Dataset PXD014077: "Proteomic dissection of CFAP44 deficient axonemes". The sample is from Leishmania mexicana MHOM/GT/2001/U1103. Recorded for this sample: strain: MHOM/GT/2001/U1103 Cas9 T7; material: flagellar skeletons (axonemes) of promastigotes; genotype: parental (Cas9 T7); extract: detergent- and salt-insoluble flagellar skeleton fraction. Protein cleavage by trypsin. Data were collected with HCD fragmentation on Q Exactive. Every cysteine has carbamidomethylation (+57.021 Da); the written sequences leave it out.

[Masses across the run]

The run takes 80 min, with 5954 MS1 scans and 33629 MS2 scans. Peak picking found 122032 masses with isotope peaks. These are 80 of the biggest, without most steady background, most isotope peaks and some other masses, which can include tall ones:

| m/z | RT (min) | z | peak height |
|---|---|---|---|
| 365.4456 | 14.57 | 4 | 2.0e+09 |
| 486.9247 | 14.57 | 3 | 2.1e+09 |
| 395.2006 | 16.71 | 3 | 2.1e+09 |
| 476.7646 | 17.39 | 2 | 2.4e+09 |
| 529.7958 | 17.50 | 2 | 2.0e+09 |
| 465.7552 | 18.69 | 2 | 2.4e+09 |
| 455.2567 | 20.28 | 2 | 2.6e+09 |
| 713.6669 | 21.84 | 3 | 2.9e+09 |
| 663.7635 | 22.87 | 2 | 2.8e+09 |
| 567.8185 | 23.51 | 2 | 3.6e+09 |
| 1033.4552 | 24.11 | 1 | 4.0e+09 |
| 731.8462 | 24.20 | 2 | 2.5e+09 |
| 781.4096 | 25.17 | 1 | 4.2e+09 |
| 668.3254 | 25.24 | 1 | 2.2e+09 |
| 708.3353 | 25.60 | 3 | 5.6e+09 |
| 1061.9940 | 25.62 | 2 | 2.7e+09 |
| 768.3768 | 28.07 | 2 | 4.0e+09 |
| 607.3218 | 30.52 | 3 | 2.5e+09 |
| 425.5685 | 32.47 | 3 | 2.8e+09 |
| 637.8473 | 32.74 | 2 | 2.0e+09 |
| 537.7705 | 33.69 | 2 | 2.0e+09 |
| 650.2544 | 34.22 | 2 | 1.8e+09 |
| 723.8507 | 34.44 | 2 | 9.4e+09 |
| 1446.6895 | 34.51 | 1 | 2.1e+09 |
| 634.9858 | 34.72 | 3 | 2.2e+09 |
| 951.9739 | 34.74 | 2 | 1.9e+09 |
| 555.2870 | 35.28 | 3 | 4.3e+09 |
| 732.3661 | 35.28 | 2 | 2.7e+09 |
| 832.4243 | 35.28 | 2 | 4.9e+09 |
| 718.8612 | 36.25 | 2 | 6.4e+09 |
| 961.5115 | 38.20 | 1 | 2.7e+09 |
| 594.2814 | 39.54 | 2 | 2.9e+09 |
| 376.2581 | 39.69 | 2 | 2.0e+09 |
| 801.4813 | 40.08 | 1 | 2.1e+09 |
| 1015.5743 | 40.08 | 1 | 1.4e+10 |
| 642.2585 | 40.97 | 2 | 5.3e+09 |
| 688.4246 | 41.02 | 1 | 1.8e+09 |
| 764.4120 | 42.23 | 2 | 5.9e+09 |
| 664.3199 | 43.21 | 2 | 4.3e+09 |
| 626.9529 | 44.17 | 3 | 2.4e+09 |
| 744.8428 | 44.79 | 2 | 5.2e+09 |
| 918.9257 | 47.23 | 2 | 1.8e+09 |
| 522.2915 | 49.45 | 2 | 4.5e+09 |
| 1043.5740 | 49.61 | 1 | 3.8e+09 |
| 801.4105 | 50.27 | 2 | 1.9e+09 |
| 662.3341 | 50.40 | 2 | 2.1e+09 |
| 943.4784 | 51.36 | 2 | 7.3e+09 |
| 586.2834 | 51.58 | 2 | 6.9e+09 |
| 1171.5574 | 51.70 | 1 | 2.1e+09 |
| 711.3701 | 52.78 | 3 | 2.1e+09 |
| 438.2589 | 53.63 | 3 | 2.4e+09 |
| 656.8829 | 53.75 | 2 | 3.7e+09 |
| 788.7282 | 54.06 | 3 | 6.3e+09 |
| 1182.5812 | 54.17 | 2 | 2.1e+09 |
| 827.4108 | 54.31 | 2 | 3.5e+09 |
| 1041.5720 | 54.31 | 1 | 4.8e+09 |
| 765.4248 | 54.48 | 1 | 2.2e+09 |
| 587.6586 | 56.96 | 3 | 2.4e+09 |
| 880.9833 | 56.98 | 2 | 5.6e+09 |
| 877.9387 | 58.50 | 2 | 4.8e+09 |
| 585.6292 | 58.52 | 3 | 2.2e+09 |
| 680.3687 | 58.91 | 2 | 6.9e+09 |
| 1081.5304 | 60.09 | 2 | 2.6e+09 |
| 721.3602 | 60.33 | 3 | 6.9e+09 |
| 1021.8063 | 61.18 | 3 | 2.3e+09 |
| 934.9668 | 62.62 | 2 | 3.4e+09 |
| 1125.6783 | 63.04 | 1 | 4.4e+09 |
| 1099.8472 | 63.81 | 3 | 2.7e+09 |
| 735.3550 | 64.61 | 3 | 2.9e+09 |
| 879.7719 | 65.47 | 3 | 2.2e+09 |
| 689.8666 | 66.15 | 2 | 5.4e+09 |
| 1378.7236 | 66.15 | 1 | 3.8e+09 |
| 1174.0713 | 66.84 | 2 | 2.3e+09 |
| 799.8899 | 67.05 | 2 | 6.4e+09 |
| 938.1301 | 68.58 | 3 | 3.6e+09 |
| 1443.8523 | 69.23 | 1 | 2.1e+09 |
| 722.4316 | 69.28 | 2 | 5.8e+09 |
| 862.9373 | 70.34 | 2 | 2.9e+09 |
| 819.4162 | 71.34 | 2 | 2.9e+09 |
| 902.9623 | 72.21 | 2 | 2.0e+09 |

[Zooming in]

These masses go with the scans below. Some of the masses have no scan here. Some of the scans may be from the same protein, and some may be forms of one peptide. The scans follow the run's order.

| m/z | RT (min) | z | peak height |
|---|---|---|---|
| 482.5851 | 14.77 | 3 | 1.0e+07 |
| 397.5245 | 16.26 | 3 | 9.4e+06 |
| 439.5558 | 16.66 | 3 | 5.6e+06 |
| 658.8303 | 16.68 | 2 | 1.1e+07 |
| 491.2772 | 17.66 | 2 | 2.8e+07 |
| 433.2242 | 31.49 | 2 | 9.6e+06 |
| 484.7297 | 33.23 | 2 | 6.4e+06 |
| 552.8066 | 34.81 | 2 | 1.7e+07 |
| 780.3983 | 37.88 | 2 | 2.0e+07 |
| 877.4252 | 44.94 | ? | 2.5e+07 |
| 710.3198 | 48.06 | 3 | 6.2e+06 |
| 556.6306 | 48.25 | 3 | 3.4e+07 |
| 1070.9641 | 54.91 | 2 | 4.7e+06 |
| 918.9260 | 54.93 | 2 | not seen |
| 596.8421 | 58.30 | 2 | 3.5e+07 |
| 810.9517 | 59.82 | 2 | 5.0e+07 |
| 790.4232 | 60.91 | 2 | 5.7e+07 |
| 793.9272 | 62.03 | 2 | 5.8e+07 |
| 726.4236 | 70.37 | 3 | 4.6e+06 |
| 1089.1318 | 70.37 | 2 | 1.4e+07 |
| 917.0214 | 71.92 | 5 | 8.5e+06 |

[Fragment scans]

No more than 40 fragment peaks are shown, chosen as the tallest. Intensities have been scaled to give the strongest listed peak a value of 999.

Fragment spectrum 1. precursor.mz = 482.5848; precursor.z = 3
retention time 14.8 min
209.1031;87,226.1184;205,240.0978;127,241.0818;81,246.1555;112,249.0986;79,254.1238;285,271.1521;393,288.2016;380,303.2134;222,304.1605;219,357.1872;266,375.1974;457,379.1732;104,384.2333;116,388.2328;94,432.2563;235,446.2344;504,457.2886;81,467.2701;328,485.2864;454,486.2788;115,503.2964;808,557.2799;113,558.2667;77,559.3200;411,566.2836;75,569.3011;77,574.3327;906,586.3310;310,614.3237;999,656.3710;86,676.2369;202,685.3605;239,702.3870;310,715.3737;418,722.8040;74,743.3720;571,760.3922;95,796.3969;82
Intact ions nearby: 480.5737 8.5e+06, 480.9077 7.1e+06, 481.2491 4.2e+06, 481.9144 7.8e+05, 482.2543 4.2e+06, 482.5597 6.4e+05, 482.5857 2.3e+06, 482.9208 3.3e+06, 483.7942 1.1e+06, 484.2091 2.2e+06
ID: NRLTEEQAAERK as its M+1 isotope
How sure: high, 85%
Protein: Nodulin-like domain-containing protein (LMXM_08_29_1500, E9ALS3)
Matched peaks:
209.1031;87 <none>,226.1184;205 <none>,240.0978;127 <none>,241.0818;81 <none>,246.1555;112 <none>,249.0986;79 <none>,254.1238;285 <b_2-NH3>,271.1521;393 <b_2>,288.2016;380 <none>,303.2134;222 <y_2>,304.1605;219 <none>,357.1872;266 <int(AER)>,375.1974;457 <none>,379.1732;104 <none>,384.2333;116 <b_3>,388.2328;94 <none>,432.2563;235 <y_3>,446.2344;504 <none>,457.2886;81 <a_4>,467.2701;328 <b_4-H2O>,485.2864;454 <b_4>,486.2788;115 <none>,503.2964;808 <y_4>,557.2799;113 <none>,558.2667;77 <none>,559.3200;411 <none>,566.2836;75 <none>,569.3011;77 <none>,574.3327;906 <y_5>,586.3310;310 <a_5>,614.3237;999 <b_5>,656.3710;86 <none>,676.2369;202 <none>,685.3605;239 <y_6-NH3>,702.3870;310 <y_6>,715.3737;418 <a_6>,722.8040;74 <none>,743.3720;571 <b_6>,760.3922;95 <none>,796.3969;82 <none>

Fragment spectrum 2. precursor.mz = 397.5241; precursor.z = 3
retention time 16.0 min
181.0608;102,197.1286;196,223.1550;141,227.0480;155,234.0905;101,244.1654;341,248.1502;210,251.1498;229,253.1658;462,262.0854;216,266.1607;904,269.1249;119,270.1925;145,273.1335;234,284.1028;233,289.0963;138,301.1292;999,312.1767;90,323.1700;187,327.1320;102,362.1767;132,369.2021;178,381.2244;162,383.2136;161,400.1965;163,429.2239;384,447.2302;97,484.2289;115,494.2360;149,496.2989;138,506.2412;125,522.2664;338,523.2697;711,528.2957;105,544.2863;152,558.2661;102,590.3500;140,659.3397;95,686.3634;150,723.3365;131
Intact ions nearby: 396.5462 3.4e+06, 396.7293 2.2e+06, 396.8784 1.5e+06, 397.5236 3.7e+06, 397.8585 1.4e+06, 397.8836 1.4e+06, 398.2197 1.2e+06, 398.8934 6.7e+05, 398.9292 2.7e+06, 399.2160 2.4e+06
ID: TCQGTVYHKP
How sure: high, 90%
Protein: pyruvate dehydrogenase (acetyl-transferring) (LMXM_18_1380, E9ARS2)
Matched peaks:
181.0608;102 <none>,197.1286;196 <none>,223.1550;141 <none>,227.0480;155 <none>,234.0905;101 <a_2>,244.1654;341 <y_2>,248.1502;210 <none>,251.1498;229 <none>,253.1658;462 <none>,262.0854;216 <b_2>,266.1607;904 <none>,269.1249;119 <none>,270.1925;145 <none>,273.1335;234 <none>,284.1028;233 <none>,289.0963;138 <none>,301.1292;999 <none>,312.1767;90 <none>,323.1700;187 <none>,327.1320;102 <none>,362.1767;132 <none>,369.2021;178 <none>,381.2244;162 <y_3>,383.2136;161 <none>,400.1965;163 <none>,429.2239;384 <none>,447.2302;97 <none>,484.2289;115 <none>,494.2360;149 <none>,496.2989;138 <none>,506.2412;125 <none>,522.2664;338 <none>,523.2697;711 <none>,528.2957;105 <none>,544.2863;152 <y_4>,558.2661;102 <none>,590.3500;140 <none>,659.3397;95 <none>,686.3634;150 <none>,723.3365;131 <none>

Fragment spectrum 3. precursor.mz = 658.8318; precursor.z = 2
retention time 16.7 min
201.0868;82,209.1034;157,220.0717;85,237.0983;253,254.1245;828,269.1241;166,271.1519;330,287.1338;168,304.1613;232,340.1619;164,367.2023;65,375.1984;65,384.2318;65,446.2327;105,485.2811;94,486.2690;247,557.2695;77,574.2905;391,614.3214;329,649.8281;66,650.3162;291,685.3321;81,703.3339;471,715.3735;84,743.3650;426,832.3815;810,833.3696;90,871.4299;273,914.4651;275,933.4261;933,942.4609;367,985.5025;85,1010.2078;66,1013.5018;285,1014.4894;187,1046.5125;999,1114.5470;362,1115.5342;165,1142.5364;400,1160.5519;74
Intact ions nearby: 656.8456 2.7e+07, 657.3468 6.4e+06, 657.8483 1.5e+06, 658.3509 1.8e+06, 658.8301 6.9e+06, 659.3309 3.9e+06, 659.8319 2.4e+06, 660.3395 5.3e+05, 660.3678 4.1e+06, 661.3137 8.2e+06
ID: NRLTEEQAAER
How sure: very high, 99%
Protein: Nodulin-like domain-containing protein (LMXM_08_29_1500, E9ALS3)
Matched peaks:
201.0868;82 <int(AE)>,209.1034;157 <none>,220.0717;85 <none>,237.0983;253 <none>,254.1245;828 <b_2-NH3>,269.1241;166 <none>,271.1519;330 <b_2>,287.1338;168 <y_2-NH3>,304.1613;232 <y_2>,340.1619;164 <none>,367.2023;65 <b_3-NH3>,375.1984;65 <y_3>,384.2318;65 <b_3>,446.2327;105 <y_4>,485.2811;94 <b_4>,486.2690;247 <none>,557.2695;77 <y_5-NH3>,574.2905;391 <y_5>,614.3214;329 <b_5>,649.8281;66 <precursor-H2O++>,650.3162;291 <precursor-NH3++>,685.3321;81 <y_6-H2O>,703.3339;471 <y_6>,715.3735;84 <a_6>,743.3650;426 <b_6>,832.3815;810 <y_7>,833.3696;90 <none>,871.4299;273 <b_7>,914.4651;275 <a_8>,933.4261;933 <y_8>,942.4609;367 <b_8>,985.5025;85 <a_9>,1010.2078;66 <none>,1013.5018;285 <b_9>,1014.4894;187 <none>,1046.5125;999 <y_9>,1114.5470;362 <a_10>,1115.5342;165 <none>,1142.5364;400 <b_10>,1160.5519;74 <none>

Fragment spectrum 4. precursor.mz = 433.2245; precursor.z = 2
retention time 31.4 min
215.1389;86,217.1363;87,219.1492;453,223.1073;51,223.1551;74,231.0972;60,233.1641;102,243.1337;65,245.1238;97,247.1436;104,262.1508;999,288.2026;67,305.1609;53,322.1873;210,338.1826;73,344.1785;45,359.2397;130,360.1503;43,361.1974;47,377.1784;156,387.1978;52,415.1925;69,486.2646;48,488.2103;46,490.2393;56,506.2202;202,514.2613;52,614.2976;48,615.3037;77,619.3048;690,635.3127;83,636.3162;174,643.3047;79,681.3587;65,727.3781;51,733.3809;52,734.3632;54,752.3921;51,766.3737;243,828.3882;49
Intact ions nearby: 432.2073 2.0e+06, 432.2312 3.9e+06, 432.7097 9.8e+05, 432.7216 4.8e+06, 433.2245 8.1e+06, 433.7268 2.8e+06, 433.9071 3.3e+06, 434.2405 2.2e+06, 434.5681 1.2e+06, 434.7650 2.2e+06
ID: VFLEDSR
How sure: very high, 99%
Protein: Uncharacterized protein (LMXM_27_1020, E9AZ03)
Matched peaks:
215.1389;86 <int(LE-CO)>,217.1363;87 <none>,219.1492;453 <a_2>,223.1073;51 <none>,223.1551;74 <none>,231.0972;60 <none>,233.1641;102 <none>,243.1337;65 <int(LE)>,245.1238;97 <y_2-NH3>,247.1436;104 <b_2>,262.1508;999 <y_2>,288.2026;67 <none>,305.1609;53 <none>,322.1873;210 <none>,338.1826;73 <none>,344.1785;45 <none>,359.2397;130 <none>,360.1503;43 <y_3-NH3>,361.1974;47 <none>,377.1784;156 <y_3>,387.1978;52 <none>,415.1925;69 <none>,486.2646;48 <none>,488.2103;46 <y_4-H2O>,490.2393;56 <none>,506.2202;202 <y_4>,514.2613;52 <none>,614.2976;48 <none>,615.3037;77 <none>,619.3048;690 <y_5>,635.3127;83 <none>,636.3162;174 <none>,643.3047;79 <none>,681.3587;65 <none>,727.3781;51 <none>,733.3809;52 <none>,734.3632;54 <none>,752.3921;51 <none>,766.3737;243 <y_6>,828.3882;49 <none>
Another precursor seems to contribute: EREVEANIALR (3+), giving y_2 288.20, y_3 359.24, b_3 415.19, b_4 514.26, b_5 643.30, b_7 828.39

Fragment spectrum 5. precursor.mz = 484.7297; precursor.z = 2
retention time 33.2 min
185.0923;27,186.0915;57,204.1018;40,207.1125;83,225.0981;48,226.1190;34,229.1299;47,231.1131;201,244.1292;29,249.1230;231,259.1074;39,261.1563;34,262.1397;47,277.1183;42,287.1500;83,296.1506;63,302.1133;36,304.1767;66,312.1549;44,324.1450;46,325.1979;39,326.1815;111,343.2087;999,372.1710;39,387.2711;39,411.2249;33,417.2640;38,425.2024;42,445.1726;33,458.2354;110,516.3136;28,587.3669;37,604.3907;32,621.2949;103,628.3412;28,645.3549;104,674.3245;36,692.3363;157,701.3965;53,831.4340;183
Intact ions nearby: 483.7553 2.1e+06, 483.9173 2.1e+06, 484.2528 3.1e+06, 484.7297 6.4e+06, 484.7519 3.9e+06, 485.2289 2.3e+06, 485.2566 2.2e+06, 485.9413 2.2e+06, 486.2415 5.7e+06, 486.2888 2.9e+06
ID: EFAYDPAR
How sure: very high, 99%
Protein: Malate dehydrogenase (LMXM_33_0140, E9B4I1)
Matched peaks:
185.0923;27 <none>,186.0915;57 <none>,204.1018;40 <none>,207.1125;83 <none>,225.0981;48 <none>,226.1190;34 <none>,229.1299;47 <y_2-NH3>,231.1131;201 <none>,244.1292;29 <none>,249.1230;231 <a_2>,259.1074;39 <b_2-H2O>,261.1563;34 <none>,262.1397;47 <none>,277.1183;42 <b_2>,287.1500;83 <none>,296.1506;63 <none>,302.1133;36 <none>,304.1767;66 <none>,312.1549;44 <none>,324.1450;46 <none>,325.1979;39 <y_3-H2O>,326.1815;111 <y_3-NH3>,343.2087;999 <y_3>,372.1710;39 <none>,387.2711;39 <none>,411.2249;33 <none>,417.2640;38 <none>,425.2024;42 <none>,445.1726;33 <none>,458.2354;110 <y_4>,516.3136;28 <none>,587.3669;37 <none>,604.3907;32 <none>,621.2949;103 <y_5>,628.3412;28 <none>,645.3549;104 <none>,674.3245;36 <y_6-H2O>,692.3363;157 <y_6>,701.3965;53 <none>,831.4340;183 <none>

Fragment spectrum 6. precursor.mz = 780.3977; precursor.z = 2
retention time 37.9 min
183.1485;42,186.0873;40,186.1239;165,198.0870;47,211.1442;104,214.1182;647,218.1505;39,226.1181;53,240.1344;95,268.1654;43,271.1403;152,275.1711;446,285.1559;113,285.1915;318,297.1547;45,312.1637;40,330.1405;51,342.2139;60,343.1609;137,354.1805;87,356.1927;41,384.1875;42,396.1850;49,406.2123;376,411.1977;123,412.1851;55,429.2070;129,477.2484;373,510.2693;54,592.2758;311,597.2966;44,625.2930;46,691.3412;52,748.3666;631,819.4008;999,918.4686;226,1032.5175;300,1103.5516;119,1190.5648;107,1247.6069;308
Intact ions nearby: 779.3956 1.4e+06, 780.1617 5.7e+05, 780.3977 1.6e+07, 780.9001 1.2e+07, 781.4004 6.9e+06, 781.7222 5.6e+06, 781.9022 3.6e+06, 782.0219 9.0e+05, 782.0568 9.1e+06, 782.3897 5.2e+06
ID: VGGVGSANVAGVDAMGAK
How sure: very high, 99%
Protein: Nodulin-like domain-containing protein (LMXM_08_29_1500, E9ALS3)
Matched peaks:
183.1485;42 <none>,186.0873;40 <int(AN)>,186.1239;165 <a_3>,198.0870;47 <none>,211.1442;104 <none>,214.1182;647 <b_3>,218.1505;39 <y_2>,226.1181;53 <none>,240.1344;95 <none>,268.1654;43 <none>,271.1403;152 <int(GGVG)>,275.1711;446 <y_3>,285.1559;113 <int(ANV)>,285.1915;318 <none>,297.1547;45 <none>,312.1637;40 <none>,330.1405;51 <int(GSAN)>,342.2139;60 <none>,343.1609;137 <int(AGVD)>,354.1805;87 <none>,356.1927;41 <int(ANVA)>,384.1875;42 <none>,396.1850;49 <none>,406.2123;376 <y_4>,411.1977;123 <none>,412.1851;55 <none>,429.2070;129 <none>,477.2484;373 <y_5>,510.2693;54 <b_7-H2O>,592.2758;311 <y_6>,597.2966;44 <none>,625.2930;46 <b_8-NH3>,691.3412;52 <y_7>,748.3666;631 <y_8>,819.4008;999 <y_9>,918.4686;226 <y_10>,1032.5175;300 <y_11>,1103.5516;119 <y_12>,1190.5648;107 <none>,1247.6069;308 <y_14>

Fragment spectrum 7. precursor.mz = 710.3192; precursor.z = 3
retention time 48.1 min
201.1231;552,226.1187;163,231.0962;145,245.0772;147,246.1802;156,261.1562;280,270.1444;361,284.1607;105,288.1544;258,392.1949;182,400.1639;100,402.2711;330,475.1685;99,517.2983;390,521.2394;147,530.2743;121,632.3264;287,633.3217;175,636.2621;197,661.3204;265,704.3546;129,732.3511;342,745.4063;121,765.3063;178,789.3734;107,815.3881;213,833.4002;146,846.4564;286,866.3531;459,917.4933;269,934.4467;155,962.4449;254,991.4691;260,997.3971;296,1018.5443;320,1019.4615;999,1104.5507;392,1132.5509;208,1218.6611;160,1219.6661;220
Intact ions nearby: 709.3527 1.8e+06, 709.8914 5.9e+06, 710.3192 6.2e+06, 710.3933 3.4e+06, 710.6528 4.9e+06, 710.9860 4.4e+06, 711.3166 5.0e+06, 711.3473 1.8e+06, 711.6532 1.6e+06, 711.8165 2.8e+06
ID: MRELMATEGIMTEDEMNK
How sure: very high, 99%
Protein: pyruvate dehydrogenase (acetyl-transferring) (LMXM_18_1380, E9ARS2)
Matched peaks:
201.1231;552 <none>,226.1187;163 <none>,231.0962;145 <int(TE)>,245.0772;147 <int(ED)>,246.1802;156 <none>,261.1562;280 <y_2>,270.1444;361 <none>,284.1607;105 <none>,288.1544;258 <b_2>,392.1949;182 <y_3>,400.1639;100 <b_3-NH3>,402.2711;330 <none>,475.1685;99 <int(TEDE)>,517.2983;390 <none>,521.2394;147 <y_4>,530.2743;121 <b_4>,632.3264;287 <none>,633.3217;175 <a_5>,636.2621;197 <y_5>,661.3204;265 <b_5>,704.3546;129 <a_6>,732.3511;342 <b_6>,745.4063;121 <none>,765.3063;178 <y_6>,789.3734;107 <none>,815.3881;213 <b_7-H2O>,833.4002;146 <b_7>,846.4564;286 <none>,866.3531;459 <y_7>,917.4933;269 <none>,934.4467;155 <a_8>,962.4449;254 <b_8>,991.4691;260 <a_9>,997.3971;296 <y_8>,1018.5443;320 <none>,1019.4615;999 <b_9>,1104.5507;392 <a_10>,1132.5509;208 <b_10>,1218.6611;160 <none>,1219.6661;220 <none>

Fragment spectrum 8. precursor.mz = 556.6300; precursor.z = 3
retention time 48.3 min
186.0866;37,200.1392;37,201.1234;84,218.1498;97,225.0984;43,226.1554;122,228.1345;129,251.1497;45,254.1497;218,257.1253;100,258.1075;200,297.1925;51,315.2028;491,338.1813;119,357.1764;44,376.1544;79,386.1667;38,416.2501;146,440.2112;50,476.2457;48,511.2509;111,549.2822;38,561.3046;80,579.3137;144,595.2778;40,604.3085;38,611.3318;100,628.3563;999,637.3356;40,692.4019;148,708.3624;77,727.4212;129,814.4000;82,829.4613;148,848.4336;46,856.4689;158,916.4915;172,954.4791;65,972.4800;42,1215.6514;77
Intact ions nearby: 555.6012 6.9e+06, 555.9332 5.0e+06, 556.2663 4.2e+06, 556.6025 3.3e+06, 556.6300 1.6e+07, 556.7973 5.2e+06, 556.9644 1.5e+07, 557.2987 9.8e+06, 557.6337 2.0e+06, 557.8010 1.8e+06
ID: GAPGVAADLSHIYTPAK
How sure: very high, 99%
Protein: Malate dehydrogenase (LMXM_33_0140, E9B4I1)
Matched peaks:
186.0866;37 <none>,200.1392;37 <y_2-H2O>,201.1234;84 <y_2-NH3>,218.1498;97 <y_2>,225.0984;43 <none>,226.1554;122 <none>,228.1345;129 <int(GVA)>,251.1497;45 <none>,254.1497;218 <int(PGV)>,257.1253;100 <none>,258.1075;200 <int(AAD)>,297.1925;51 <y_3-H2O>,315.2028;491 <y_3>,338.1813;119 <int(LSH)>,357.1764;44 <int(VAAD)>,376.1544;79 <none>,386.1667;38 <none>,416.2501;146 <y_4>,440.2112;50 <none>,476.2457;48 <none>,511.2509;111 <int(PGVAAD)>,549.2822;38 <none>,561.3046;80 <y_5-H2O>,579.3137;144 <y_5>,595.2778;40 <none>,604.3085;38 <none>,611.3318;100 <none>,628.3563;999 <none>,637.3356;40 <none>,692.4019;148 <y_6>,708.3624;77 <none>,727.4212;129 <none>,814.4000;82 <none>,829.4613;148 <y_7>,848.4336;46 <none>,856.4689;158 <none>,916.4915;172 <y_8>,954.4791;65 <none>,972.4800;42 <none>,1215.6514;77 <y_11>

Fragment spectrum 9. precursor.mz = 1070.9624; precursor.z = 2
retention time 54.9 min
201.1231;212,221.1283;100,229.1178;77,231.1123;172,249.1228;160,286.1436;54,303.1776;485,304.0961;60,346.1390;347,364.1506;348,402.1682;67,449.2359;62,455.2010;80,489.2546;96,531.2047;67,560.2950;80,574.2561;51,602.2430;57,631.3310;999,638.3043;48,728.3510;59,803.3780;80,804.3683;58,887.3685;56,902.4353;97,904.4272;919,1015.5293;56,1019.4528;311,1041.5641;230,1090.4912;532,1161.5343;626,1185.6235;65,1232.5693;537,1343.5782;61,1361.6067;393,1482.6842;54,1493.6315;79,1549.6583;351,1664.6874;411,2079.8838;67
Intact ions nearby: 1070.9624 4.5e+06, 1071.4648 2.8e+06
ID: FTDIDGMEAAADTGDAAWQR
How sure: very high, 99%
Protein: Nodulin-like domain-containing protein (LMXM_08_29_1500, E9ALS3)
Matched peaks:
201.1231;212 <int(DI-CO)>,221.1283;100 <a_2>,229.1178;77 <int(DI)>,231.1123;172 <b_2-H2O>,249.1228;160 <b_2>,286.1436;54 <none>,303.1776;485 <y_2>,304.0961;60 <int(DGM)>,346.1390;347 <b_3-H2O>,364.1506;348 <b_3>,402.1682;67 <none>,449.2359;62 <none>,455.2010;80 <none>,489.2546;96 <y_3>,531.2047;67 <none>,560.2950;80 <y_4>,574.2561;51 <b_5-H2O>,602.2430;57 <none>,631.3310;999 <y_5>,638.3043;48 <none>,728.3510;59 <y_6-H2O>,803.3780;80 <y_7>,804.3683;58 <none>,887.3685;56 <none>,902.4353;97 <none>,904.4272;919 <y_8>,1015.5293;56 <none>,1019.4528;311 <y_9>,1041.5641;230 <none>,1090.4912;532 <y_10>,1161.5343;626 <y_11>,1185.6235;65 <none>,1232.5693;537 <y_12>,1343.5782;61 <none>,1361.6067;393 <y_13>,1482.6842;54 <none>,1493.6315;79 <none>,1549.6583;351 <y_15>,1664.6874;411 <y_16>,2079.8838;67 <none>

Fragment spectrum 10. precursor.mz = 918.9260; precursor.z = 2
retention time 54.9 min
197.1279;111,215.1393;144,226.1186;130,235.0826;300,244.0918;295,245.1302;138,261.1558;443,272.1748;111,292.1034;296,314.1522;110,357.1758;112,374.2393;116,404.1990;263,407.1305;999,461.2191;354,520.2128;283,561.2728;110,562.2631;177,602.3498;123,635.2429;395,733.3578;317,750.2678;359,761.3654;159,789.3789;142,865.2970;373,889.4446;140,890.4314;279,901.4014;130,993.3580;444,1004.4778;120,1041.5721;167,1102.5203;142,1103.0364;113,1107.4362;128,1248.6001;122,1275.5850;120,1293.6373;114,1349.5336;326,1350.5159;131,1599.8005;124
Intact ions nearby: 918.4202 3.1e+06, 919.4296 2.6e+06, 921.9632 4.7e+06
ID: no peptide assigned

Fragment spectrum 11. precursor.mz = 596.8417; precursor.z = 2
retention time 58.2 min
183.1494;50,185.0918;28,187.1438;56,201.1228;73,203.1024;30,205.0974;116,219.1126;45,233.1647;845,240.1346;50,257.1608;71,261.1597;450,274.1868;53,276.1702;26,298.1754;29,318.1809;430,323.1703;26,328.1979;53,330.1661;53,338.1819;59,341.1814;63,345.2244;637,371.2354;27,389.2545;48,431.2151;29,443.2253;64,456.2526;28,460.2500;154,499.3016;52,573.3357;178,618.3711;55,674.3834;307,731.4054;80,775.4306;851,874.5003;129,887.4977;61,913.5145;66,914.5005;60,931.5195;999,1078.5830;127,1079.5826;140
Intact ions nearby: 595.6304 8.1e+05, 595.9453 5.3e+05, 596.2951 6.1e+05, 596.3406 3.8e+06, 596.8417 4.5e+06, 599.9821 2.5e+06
ID: LFGVTTLDAVR as its M+1 isotope
How sure: very high, 99%
Protein: Malate dehydrogenase (LMXM_33_0140, E9B4I1)
Matched peaks:
183.1494;50 <none>,185.0918;28 <int(TT-H2O)>,187.1438;56 <none>,201.1228;73 <int(VT)>,203.1024;30 <int(TT)>,205.0974;116 <int(FG)>,219.1126;45 <none>,233.1647;845 <a_2>,240.1346;50 <none>,257.1608;71 <y_2-NH3>,261.1597;450 <b_2>,274.1868;53 <y_2>,276.1702;26 <none>,298.1754;29 <none>,318.1809;430 <b_3>,323.1703;26 <none>,328.1979;53 <y_3-NH3>,330.1661;53 <int(TLD)>,338.1819;59 <none>,341.1814;63 <none>,345.2244;637 <y_3>,371.2354;27 <none>,389.2545;48 <none>,431.2151;29 <int(TTLD)>,443.2253;64 <y_4-NH3>,456.2526;28 <none>,460.2500;154 <y_4>,499.3016;52 <none>,573.3357;178 <y_5>,618.3711;55 <none>,674.3834;307 <y_6>,731.4054;80 <none>,775.4306;851 <y_7>,874.5003;129 <y_8>,887.4977;61 <none>,913.5145;66 <y_9-H2O>,914.5005;60 <y_9-NH3>,931.5195;999 <y_9>,1078.5830;127 <y_10>,1079.5826;140 <y_10 M+1>

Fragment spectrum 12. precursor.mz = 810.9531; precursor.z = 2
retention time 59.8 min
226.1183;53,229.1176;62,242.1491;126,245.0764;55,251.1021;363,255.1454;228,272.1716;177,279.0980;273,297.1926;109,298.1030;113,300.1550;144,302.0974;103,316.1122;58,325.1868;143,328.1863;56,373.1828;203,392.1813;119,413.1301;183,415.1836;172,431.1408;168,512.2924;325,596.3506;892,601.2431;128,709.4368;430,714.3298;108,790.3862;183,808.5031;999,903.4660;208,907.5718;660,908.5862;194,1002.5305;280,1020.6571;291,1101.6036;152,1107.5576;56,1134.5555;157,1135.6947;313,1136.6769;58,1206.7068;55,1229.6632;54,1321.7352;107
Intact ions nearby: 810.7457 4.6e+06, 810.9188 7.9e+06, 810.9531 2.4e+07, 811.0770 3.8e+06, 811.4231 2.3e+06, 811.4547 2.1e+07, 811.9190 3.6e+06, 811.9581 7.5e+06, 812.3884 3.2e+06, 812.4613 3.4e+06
ID: AVEDADLVVIPAGVPR
How sure: very high, 99%
Protein: Malate dehydrogenase (LMXM_33_0140, E9B4I1)
Matched peaks:
226.1183;53 <int(PAG)>,229.1176;62 <int(VE)>,242.1491;126 <none>,245.0764;55 <int(ED)>,251.1021;363 <none>,255.1454;228 <y_2-NH3>,272.1716;177 <y_2>,279.0980;273 <none>,297.1926;109 <none>,298.1030;113 <int(EDA-H2O)>,300.1550;144 <b_3>,302.0974;103 <int(DAD)>,316.1122;58 <int(EDA)>,325.1868;143 <int(PAGV)>,328.1863;56 <int(DLV)>,373.1828;203 <none>,392.1813;119 <none>,413.1301;183 <none>,415.1836;172 <b_4>,431.1408;168 <int(EDAD)>,512.2924;325 <none>,596.3506;892 <y_6>,601.2431;128 <b_6>,709.4368;430 <y_7>,714.3298;108 <b_7>,790.3862;183 <none>,808.5031;999 <y_8>,903.4660;208 <none>,907.5718;660 <y_9>,908.5862;194 <none>,1002.5305;280 <none>,1020.6571;291 <y_10>,1101.6036;152 <none>,1107.5576;56 <none>,1134.5555;157 <none>,1135.6947;313 <y_11>,1136.6769;58 <none>,1206.7068;55 <y_12>,1229.6632;54 <none>,1321.7352;107 <y_13>

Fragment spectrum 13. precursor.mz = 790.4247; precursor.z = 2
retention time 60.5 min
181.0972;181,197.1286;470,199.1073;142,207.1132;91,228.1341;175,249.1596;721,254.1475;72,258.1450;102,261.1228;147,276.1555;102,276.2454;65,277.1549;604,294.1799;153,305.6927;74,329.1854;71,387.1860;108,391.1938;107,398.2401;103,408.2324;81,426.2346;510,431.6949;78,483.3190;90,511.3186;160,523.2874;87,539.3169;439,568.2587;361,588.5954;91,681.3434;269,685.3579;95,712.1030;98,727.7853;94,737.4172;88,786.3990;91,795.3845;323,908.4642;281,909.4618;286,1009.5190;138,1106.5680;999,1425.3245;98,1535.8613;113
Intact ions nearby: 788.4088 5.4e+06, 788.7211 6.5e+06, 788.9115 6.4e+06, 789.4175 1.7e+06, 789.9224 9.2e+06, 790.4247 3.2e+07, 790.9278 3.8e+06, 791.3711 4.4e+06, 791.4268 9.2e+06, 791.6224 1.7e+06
ID: IYPVPTLNIYEEK as its M+1 isotope
How sure: very high, 99%
Protein: Malate dehydrogenase (LMXM_33_0140, E9B4I1)
Matched peaks:
181.0972;181 <int(PT-H2O)>,197.1286;470 <int(PV)>,199.1073;142 <int(PT)>,207.1132;91 <none>,228.1341;175 <int(LN)>,249.1596;721 <a_2>,254.1475;72 <none>,258.1450;102 <y_2-H2O>,261.1228;147 <int(YP)>,276.1555;102 <y_2>,276.2454;65 <none>,277.1549;604 <b_2>,294.1799;153 <int(PVP)>,305.6927;74 <none>,329.1854;71 <none>,387.1860;108 <y_3-H2O>,391.1938;107 <int(NIY)>,398.2401;103 <none>,408.2324;81 <none>,426.2346;510 <int(PTLN)>,431.6949;78 <none>,483.3190;90 <none>,511.3186;160 <none>,523.2874;87 <none>,539.3169;439 <int(PTLNI)>,568.2587;361 <y_4>,588.5954;91 <none>,681.3434;269 <y_5>,685.3579;95 <none>,712.1030;98 <none>,727.7853;94 <none>,737.4172;88 <none>,786.3990;91 <none>,795.3845;323 <y_6>,908.4642;281 <y_7>,909.4618;286 <y_7 M+1>,1009.5190;138 <y_8>,1106.5680;999 <y_9>,1425.3245;98 <none>,1535.8613;113 <none>

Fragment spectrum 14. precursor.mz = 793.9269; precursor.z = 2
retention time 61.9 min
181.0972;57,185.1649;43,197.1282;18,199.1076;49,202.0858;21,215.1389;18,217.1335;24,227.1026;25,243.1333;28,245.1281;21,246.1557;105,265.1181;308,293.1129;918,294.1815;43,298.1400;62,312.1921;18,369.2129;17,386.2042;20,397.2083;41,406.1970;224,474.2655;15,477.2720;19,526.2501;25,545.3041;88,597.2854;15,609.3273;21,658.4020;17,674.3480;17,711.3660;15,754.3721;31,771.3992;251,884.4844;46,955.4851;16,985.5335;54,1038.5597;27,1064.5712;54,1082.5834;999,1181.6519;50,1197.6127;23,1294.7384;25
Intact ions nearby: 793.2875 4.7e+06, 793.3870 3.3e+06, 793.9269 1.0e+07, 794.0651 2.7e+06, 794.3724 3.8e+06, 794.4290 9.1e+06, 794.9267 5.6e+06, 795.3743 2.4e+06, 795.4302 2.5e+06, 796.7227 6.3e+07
ID: YELVPTLPEAVEAR
How sure: very high, 99%
Protein: Uncharacterized protein (LMXM_27_1020, E9AZ03)
Matched peaks:
181.0972;57 <int(PT-H2O)>,185.1649;43 <none>,197.1282;18 <int(VP)>,199.1076;49 <int(PT)>,202.0858;21 <none>,215.1389;18 <int(TL)>,217.1335;24 <none>,227.1026;25 <int(PE)>,243.1333;28 <int(EL)>,245.1281;21 <none>,246.1557;105 <y_2>,265.1181;308 <a_2>,293.1129;918 <b_2>,294.1815;43 <int(PTL-H2O)>,298.1400;62 <int(PEA)>,312.1921;18 <int(PTL)>,369.2129;17 <none>,386.2042;20 <y_7++>,397.2083;41 <int(PEAV)>,406.1970;224 <b_3>,474.2655;15 <y_4>,477.2720;19 <none>,526.2501;25 <int(PEAVE)>,545.3041;88 <y_5>,597.2854;15 <int(PEAVEA)>,609.3273;21 <int(PTLPEA)>,658.4020;17 <none>,674.3480;17 <y_6>,711.3660;15 <none>,754.3721;31 <y_7-NH3>,771.3992;251 <y_7>,884.4844;46 <y_8>,955.4851;16 <none>,985.5335;54 <y_9>,1038.5597;27 <none>,1064.5712;54 <y_10-H2O>,1082.5834;999 <y_10>,1181.6519;50 <y_11>,1197.6127;23 <none>,1294.7384;25 <y_12>

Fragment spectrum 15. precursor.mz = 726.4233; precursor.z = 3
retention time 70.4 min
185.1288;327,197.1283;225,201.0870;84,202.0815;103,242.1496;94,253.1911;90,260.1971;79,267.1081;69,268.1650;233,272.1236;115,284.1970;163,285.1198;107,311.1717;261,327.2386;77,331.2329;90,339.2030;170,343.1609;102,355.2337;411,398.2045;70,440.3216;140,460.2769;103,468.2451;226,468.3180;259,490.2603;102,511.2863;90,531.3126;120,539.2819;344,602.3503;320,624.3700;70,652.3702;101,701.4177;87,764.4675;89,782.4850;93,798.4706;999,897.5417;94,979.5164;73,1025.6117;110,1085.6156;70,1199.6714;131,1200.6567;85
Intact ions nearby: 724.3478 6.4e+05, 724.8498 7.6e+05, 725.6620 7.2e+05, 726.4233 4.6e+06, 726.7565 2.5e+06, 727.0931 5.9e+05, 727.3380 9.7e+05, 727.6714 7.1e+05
ID: AIIGIISNPVNSTVPVAAEALK
How sure: very high, 98%
Protein: Malate dehydrogenase (LMXM_33_0140, E9B4I1)
Matched peaks:
185.1288;327 <b_2>,197.1283;225 <int(PV)>,201.0870;84 <int(AE)>,202.0815;103 <int(SN)>,242.1496;94 <int(VAA)>,253.1911;90 <none>,260.1971;79 <y_2>,267.1081;69 <none>,268.1650;233 <int(PVA)>,272.1236;115 <int(AAE)>,284.1970;163 <int(IIG)>,285.1198;107 <none>,311.1717;261 <int(NPV)>,327.2386;77 <a_4>,331.2329;90 <y_3>,339.2030;170 <int(PVAA)>,343.1609;102 <int(AAEA)>,355.2337;411 <b_4>,398.2045;70 <int(SNPV)>,440.3216;140 <a_5>,460.2769;103 <y_4>,468.2451;226 <int(PVAAE)>,468.3180;259 <b_5>,490.2603;102 <none>,511.2863;90 <none>,531.3126;120 <y_5>,539.2819;344 <int(PVAAEA)>,602.3503;320 <y_6>,624.3700;70 <none>,652.3702;101 <none>,701.4177;87 <y_7>,764.4675;89 <b_8-H2O>,782.4850;93 <b_8>,798.4706;999 <y_8>,897.5417;94 <y_9>,979.5164;73 <none>,1025.6117;110 <none>,1085.6156;70 <y_11>,1199.6714;131 <y_12>,1200.6567;85 <none>

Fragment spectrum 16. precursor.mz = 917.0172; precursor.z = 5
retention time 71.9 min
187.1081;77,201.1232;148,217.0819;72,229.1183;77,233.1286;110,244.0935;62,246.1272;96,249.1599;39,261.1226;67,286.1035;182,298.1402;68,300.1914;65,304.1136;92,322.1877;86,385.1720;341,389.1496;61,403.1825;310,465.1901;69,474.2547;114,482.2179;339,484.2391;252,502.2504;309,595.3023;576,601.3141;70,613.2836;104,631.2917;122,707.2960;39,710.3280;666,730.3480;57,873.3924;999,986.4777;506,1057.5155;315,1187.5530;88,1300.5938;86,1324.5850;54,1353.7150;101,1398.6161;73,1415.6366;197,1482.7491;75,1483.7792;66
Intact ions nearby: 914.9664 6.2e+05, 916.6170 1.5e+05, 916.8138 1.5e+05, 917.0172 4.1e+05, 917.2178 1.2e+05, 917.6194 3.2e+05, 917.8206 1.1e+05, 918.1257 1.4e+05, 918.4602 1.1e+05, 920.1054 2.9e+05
ID: unassigned

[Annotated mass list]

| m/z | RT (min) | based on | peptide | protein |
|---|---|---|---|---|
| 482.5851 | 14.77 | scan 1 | NRLTEEQAAERK as its M+1 isotope | Nodulin-like domain-containing protein (E9ALS3) |
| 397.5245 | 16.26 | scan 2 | TCQGTVYHKP | pyruvate dehydrogenase (acetyl-transferring) (E9ARS2) |
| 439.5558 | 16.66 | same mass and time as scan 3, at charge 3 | NRLTEEQAAER | Nodulin-like domain-containing protein (E9ALS3) |
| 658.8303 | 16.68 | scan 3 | NRLTEEQAAER | Nodulin-like domain-containing protein (E9ALS3) |
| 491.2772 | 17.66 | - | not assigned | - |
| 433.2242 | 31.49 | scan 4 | VFLEDSR | Uncharacterized protein (E9AZ03) |
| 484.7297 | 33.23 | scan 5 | EFAYDPAR | Malate dehydrogenase (E9B4I1) |
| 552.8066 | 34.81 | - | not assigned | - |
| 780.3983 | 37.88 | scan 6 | VGGVGSANVAGVDAMGAK | Nodulin-like domain-containing protein (E9ALS3) |
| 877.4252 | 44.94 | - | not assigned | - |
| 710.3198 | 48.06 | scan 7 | MRELMATEGIMTEDEMNK | pyruvate dehydrogenase (acetyl-transferring) (E9ARS2) |
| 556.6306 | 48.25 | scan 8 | GAPGVAADLSHIYTPAK | Malate dehydrogenase (E9B4I1) |
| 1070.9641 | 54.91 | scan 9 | FTDIDGMEAAADTGDAAWQR | Nodulin-like domain-containing protein (E9ALS3) |
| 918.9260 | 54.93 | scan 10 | not assigned | - |
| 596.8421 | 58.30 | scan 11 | LFGVTTLDAVR as its M+1 isotope | Malate dehydrogenase (E9B4I1) |
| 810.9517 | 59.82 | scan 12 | AVEDADLVVIPAGVPR | Malate dehydrogenase (E9B4I1) |
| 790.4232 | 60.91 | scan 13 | IYPVPTLNIYEEK as its M+1 isotope | Malate dehydrogenase (E9B4I1) |
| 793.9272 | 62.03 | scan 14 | YELVPTLPEAVEAR | Uncharacterized protein (E9AZ03) |
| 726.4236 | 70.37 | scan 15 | AIIGIISNPVNSTVPVAAEALK | Malate dehydrogenase (E9B4I1) |
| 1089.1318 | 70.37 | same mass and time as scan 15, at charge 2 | AIIGIISNPVNSTVPVAAEALK | Malate dehydrogenase (E9B4I1) |
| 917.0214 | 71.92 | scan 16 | not assigned | - |

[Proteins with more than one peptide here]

- Scans 1, 3, 6 and 9: 4 peptides of Nodulin-like domain-containing protein (LMXM_08_29_1500, E9ALS3). These scans cover residues 214-225, 330-349 and 368-385 of its 672 residues.
- Scans 2 and 7: 2 peptides of pyruvate dehydrogenase (acetyl-transferring) (LMXM_18_1380, E9ARS2). These scans cover residues 311-328 and 369-378 of its 378 residues.
- Scans 4 and 14: 2 peptides of Uncharacterized protein (LMXM_27_1020, E9AZ03). These scans cover residues 46-52 and 165-178 of its 206 residues.
- Scans 5, 8, 11, 12, 13 and 15: 6 peptides of Malate dehydrogenase (LMXM_33_0140, E9B4I1). These scans cover residues 44-60, 72-87, 118-158 and 282-294 of its 316 residues.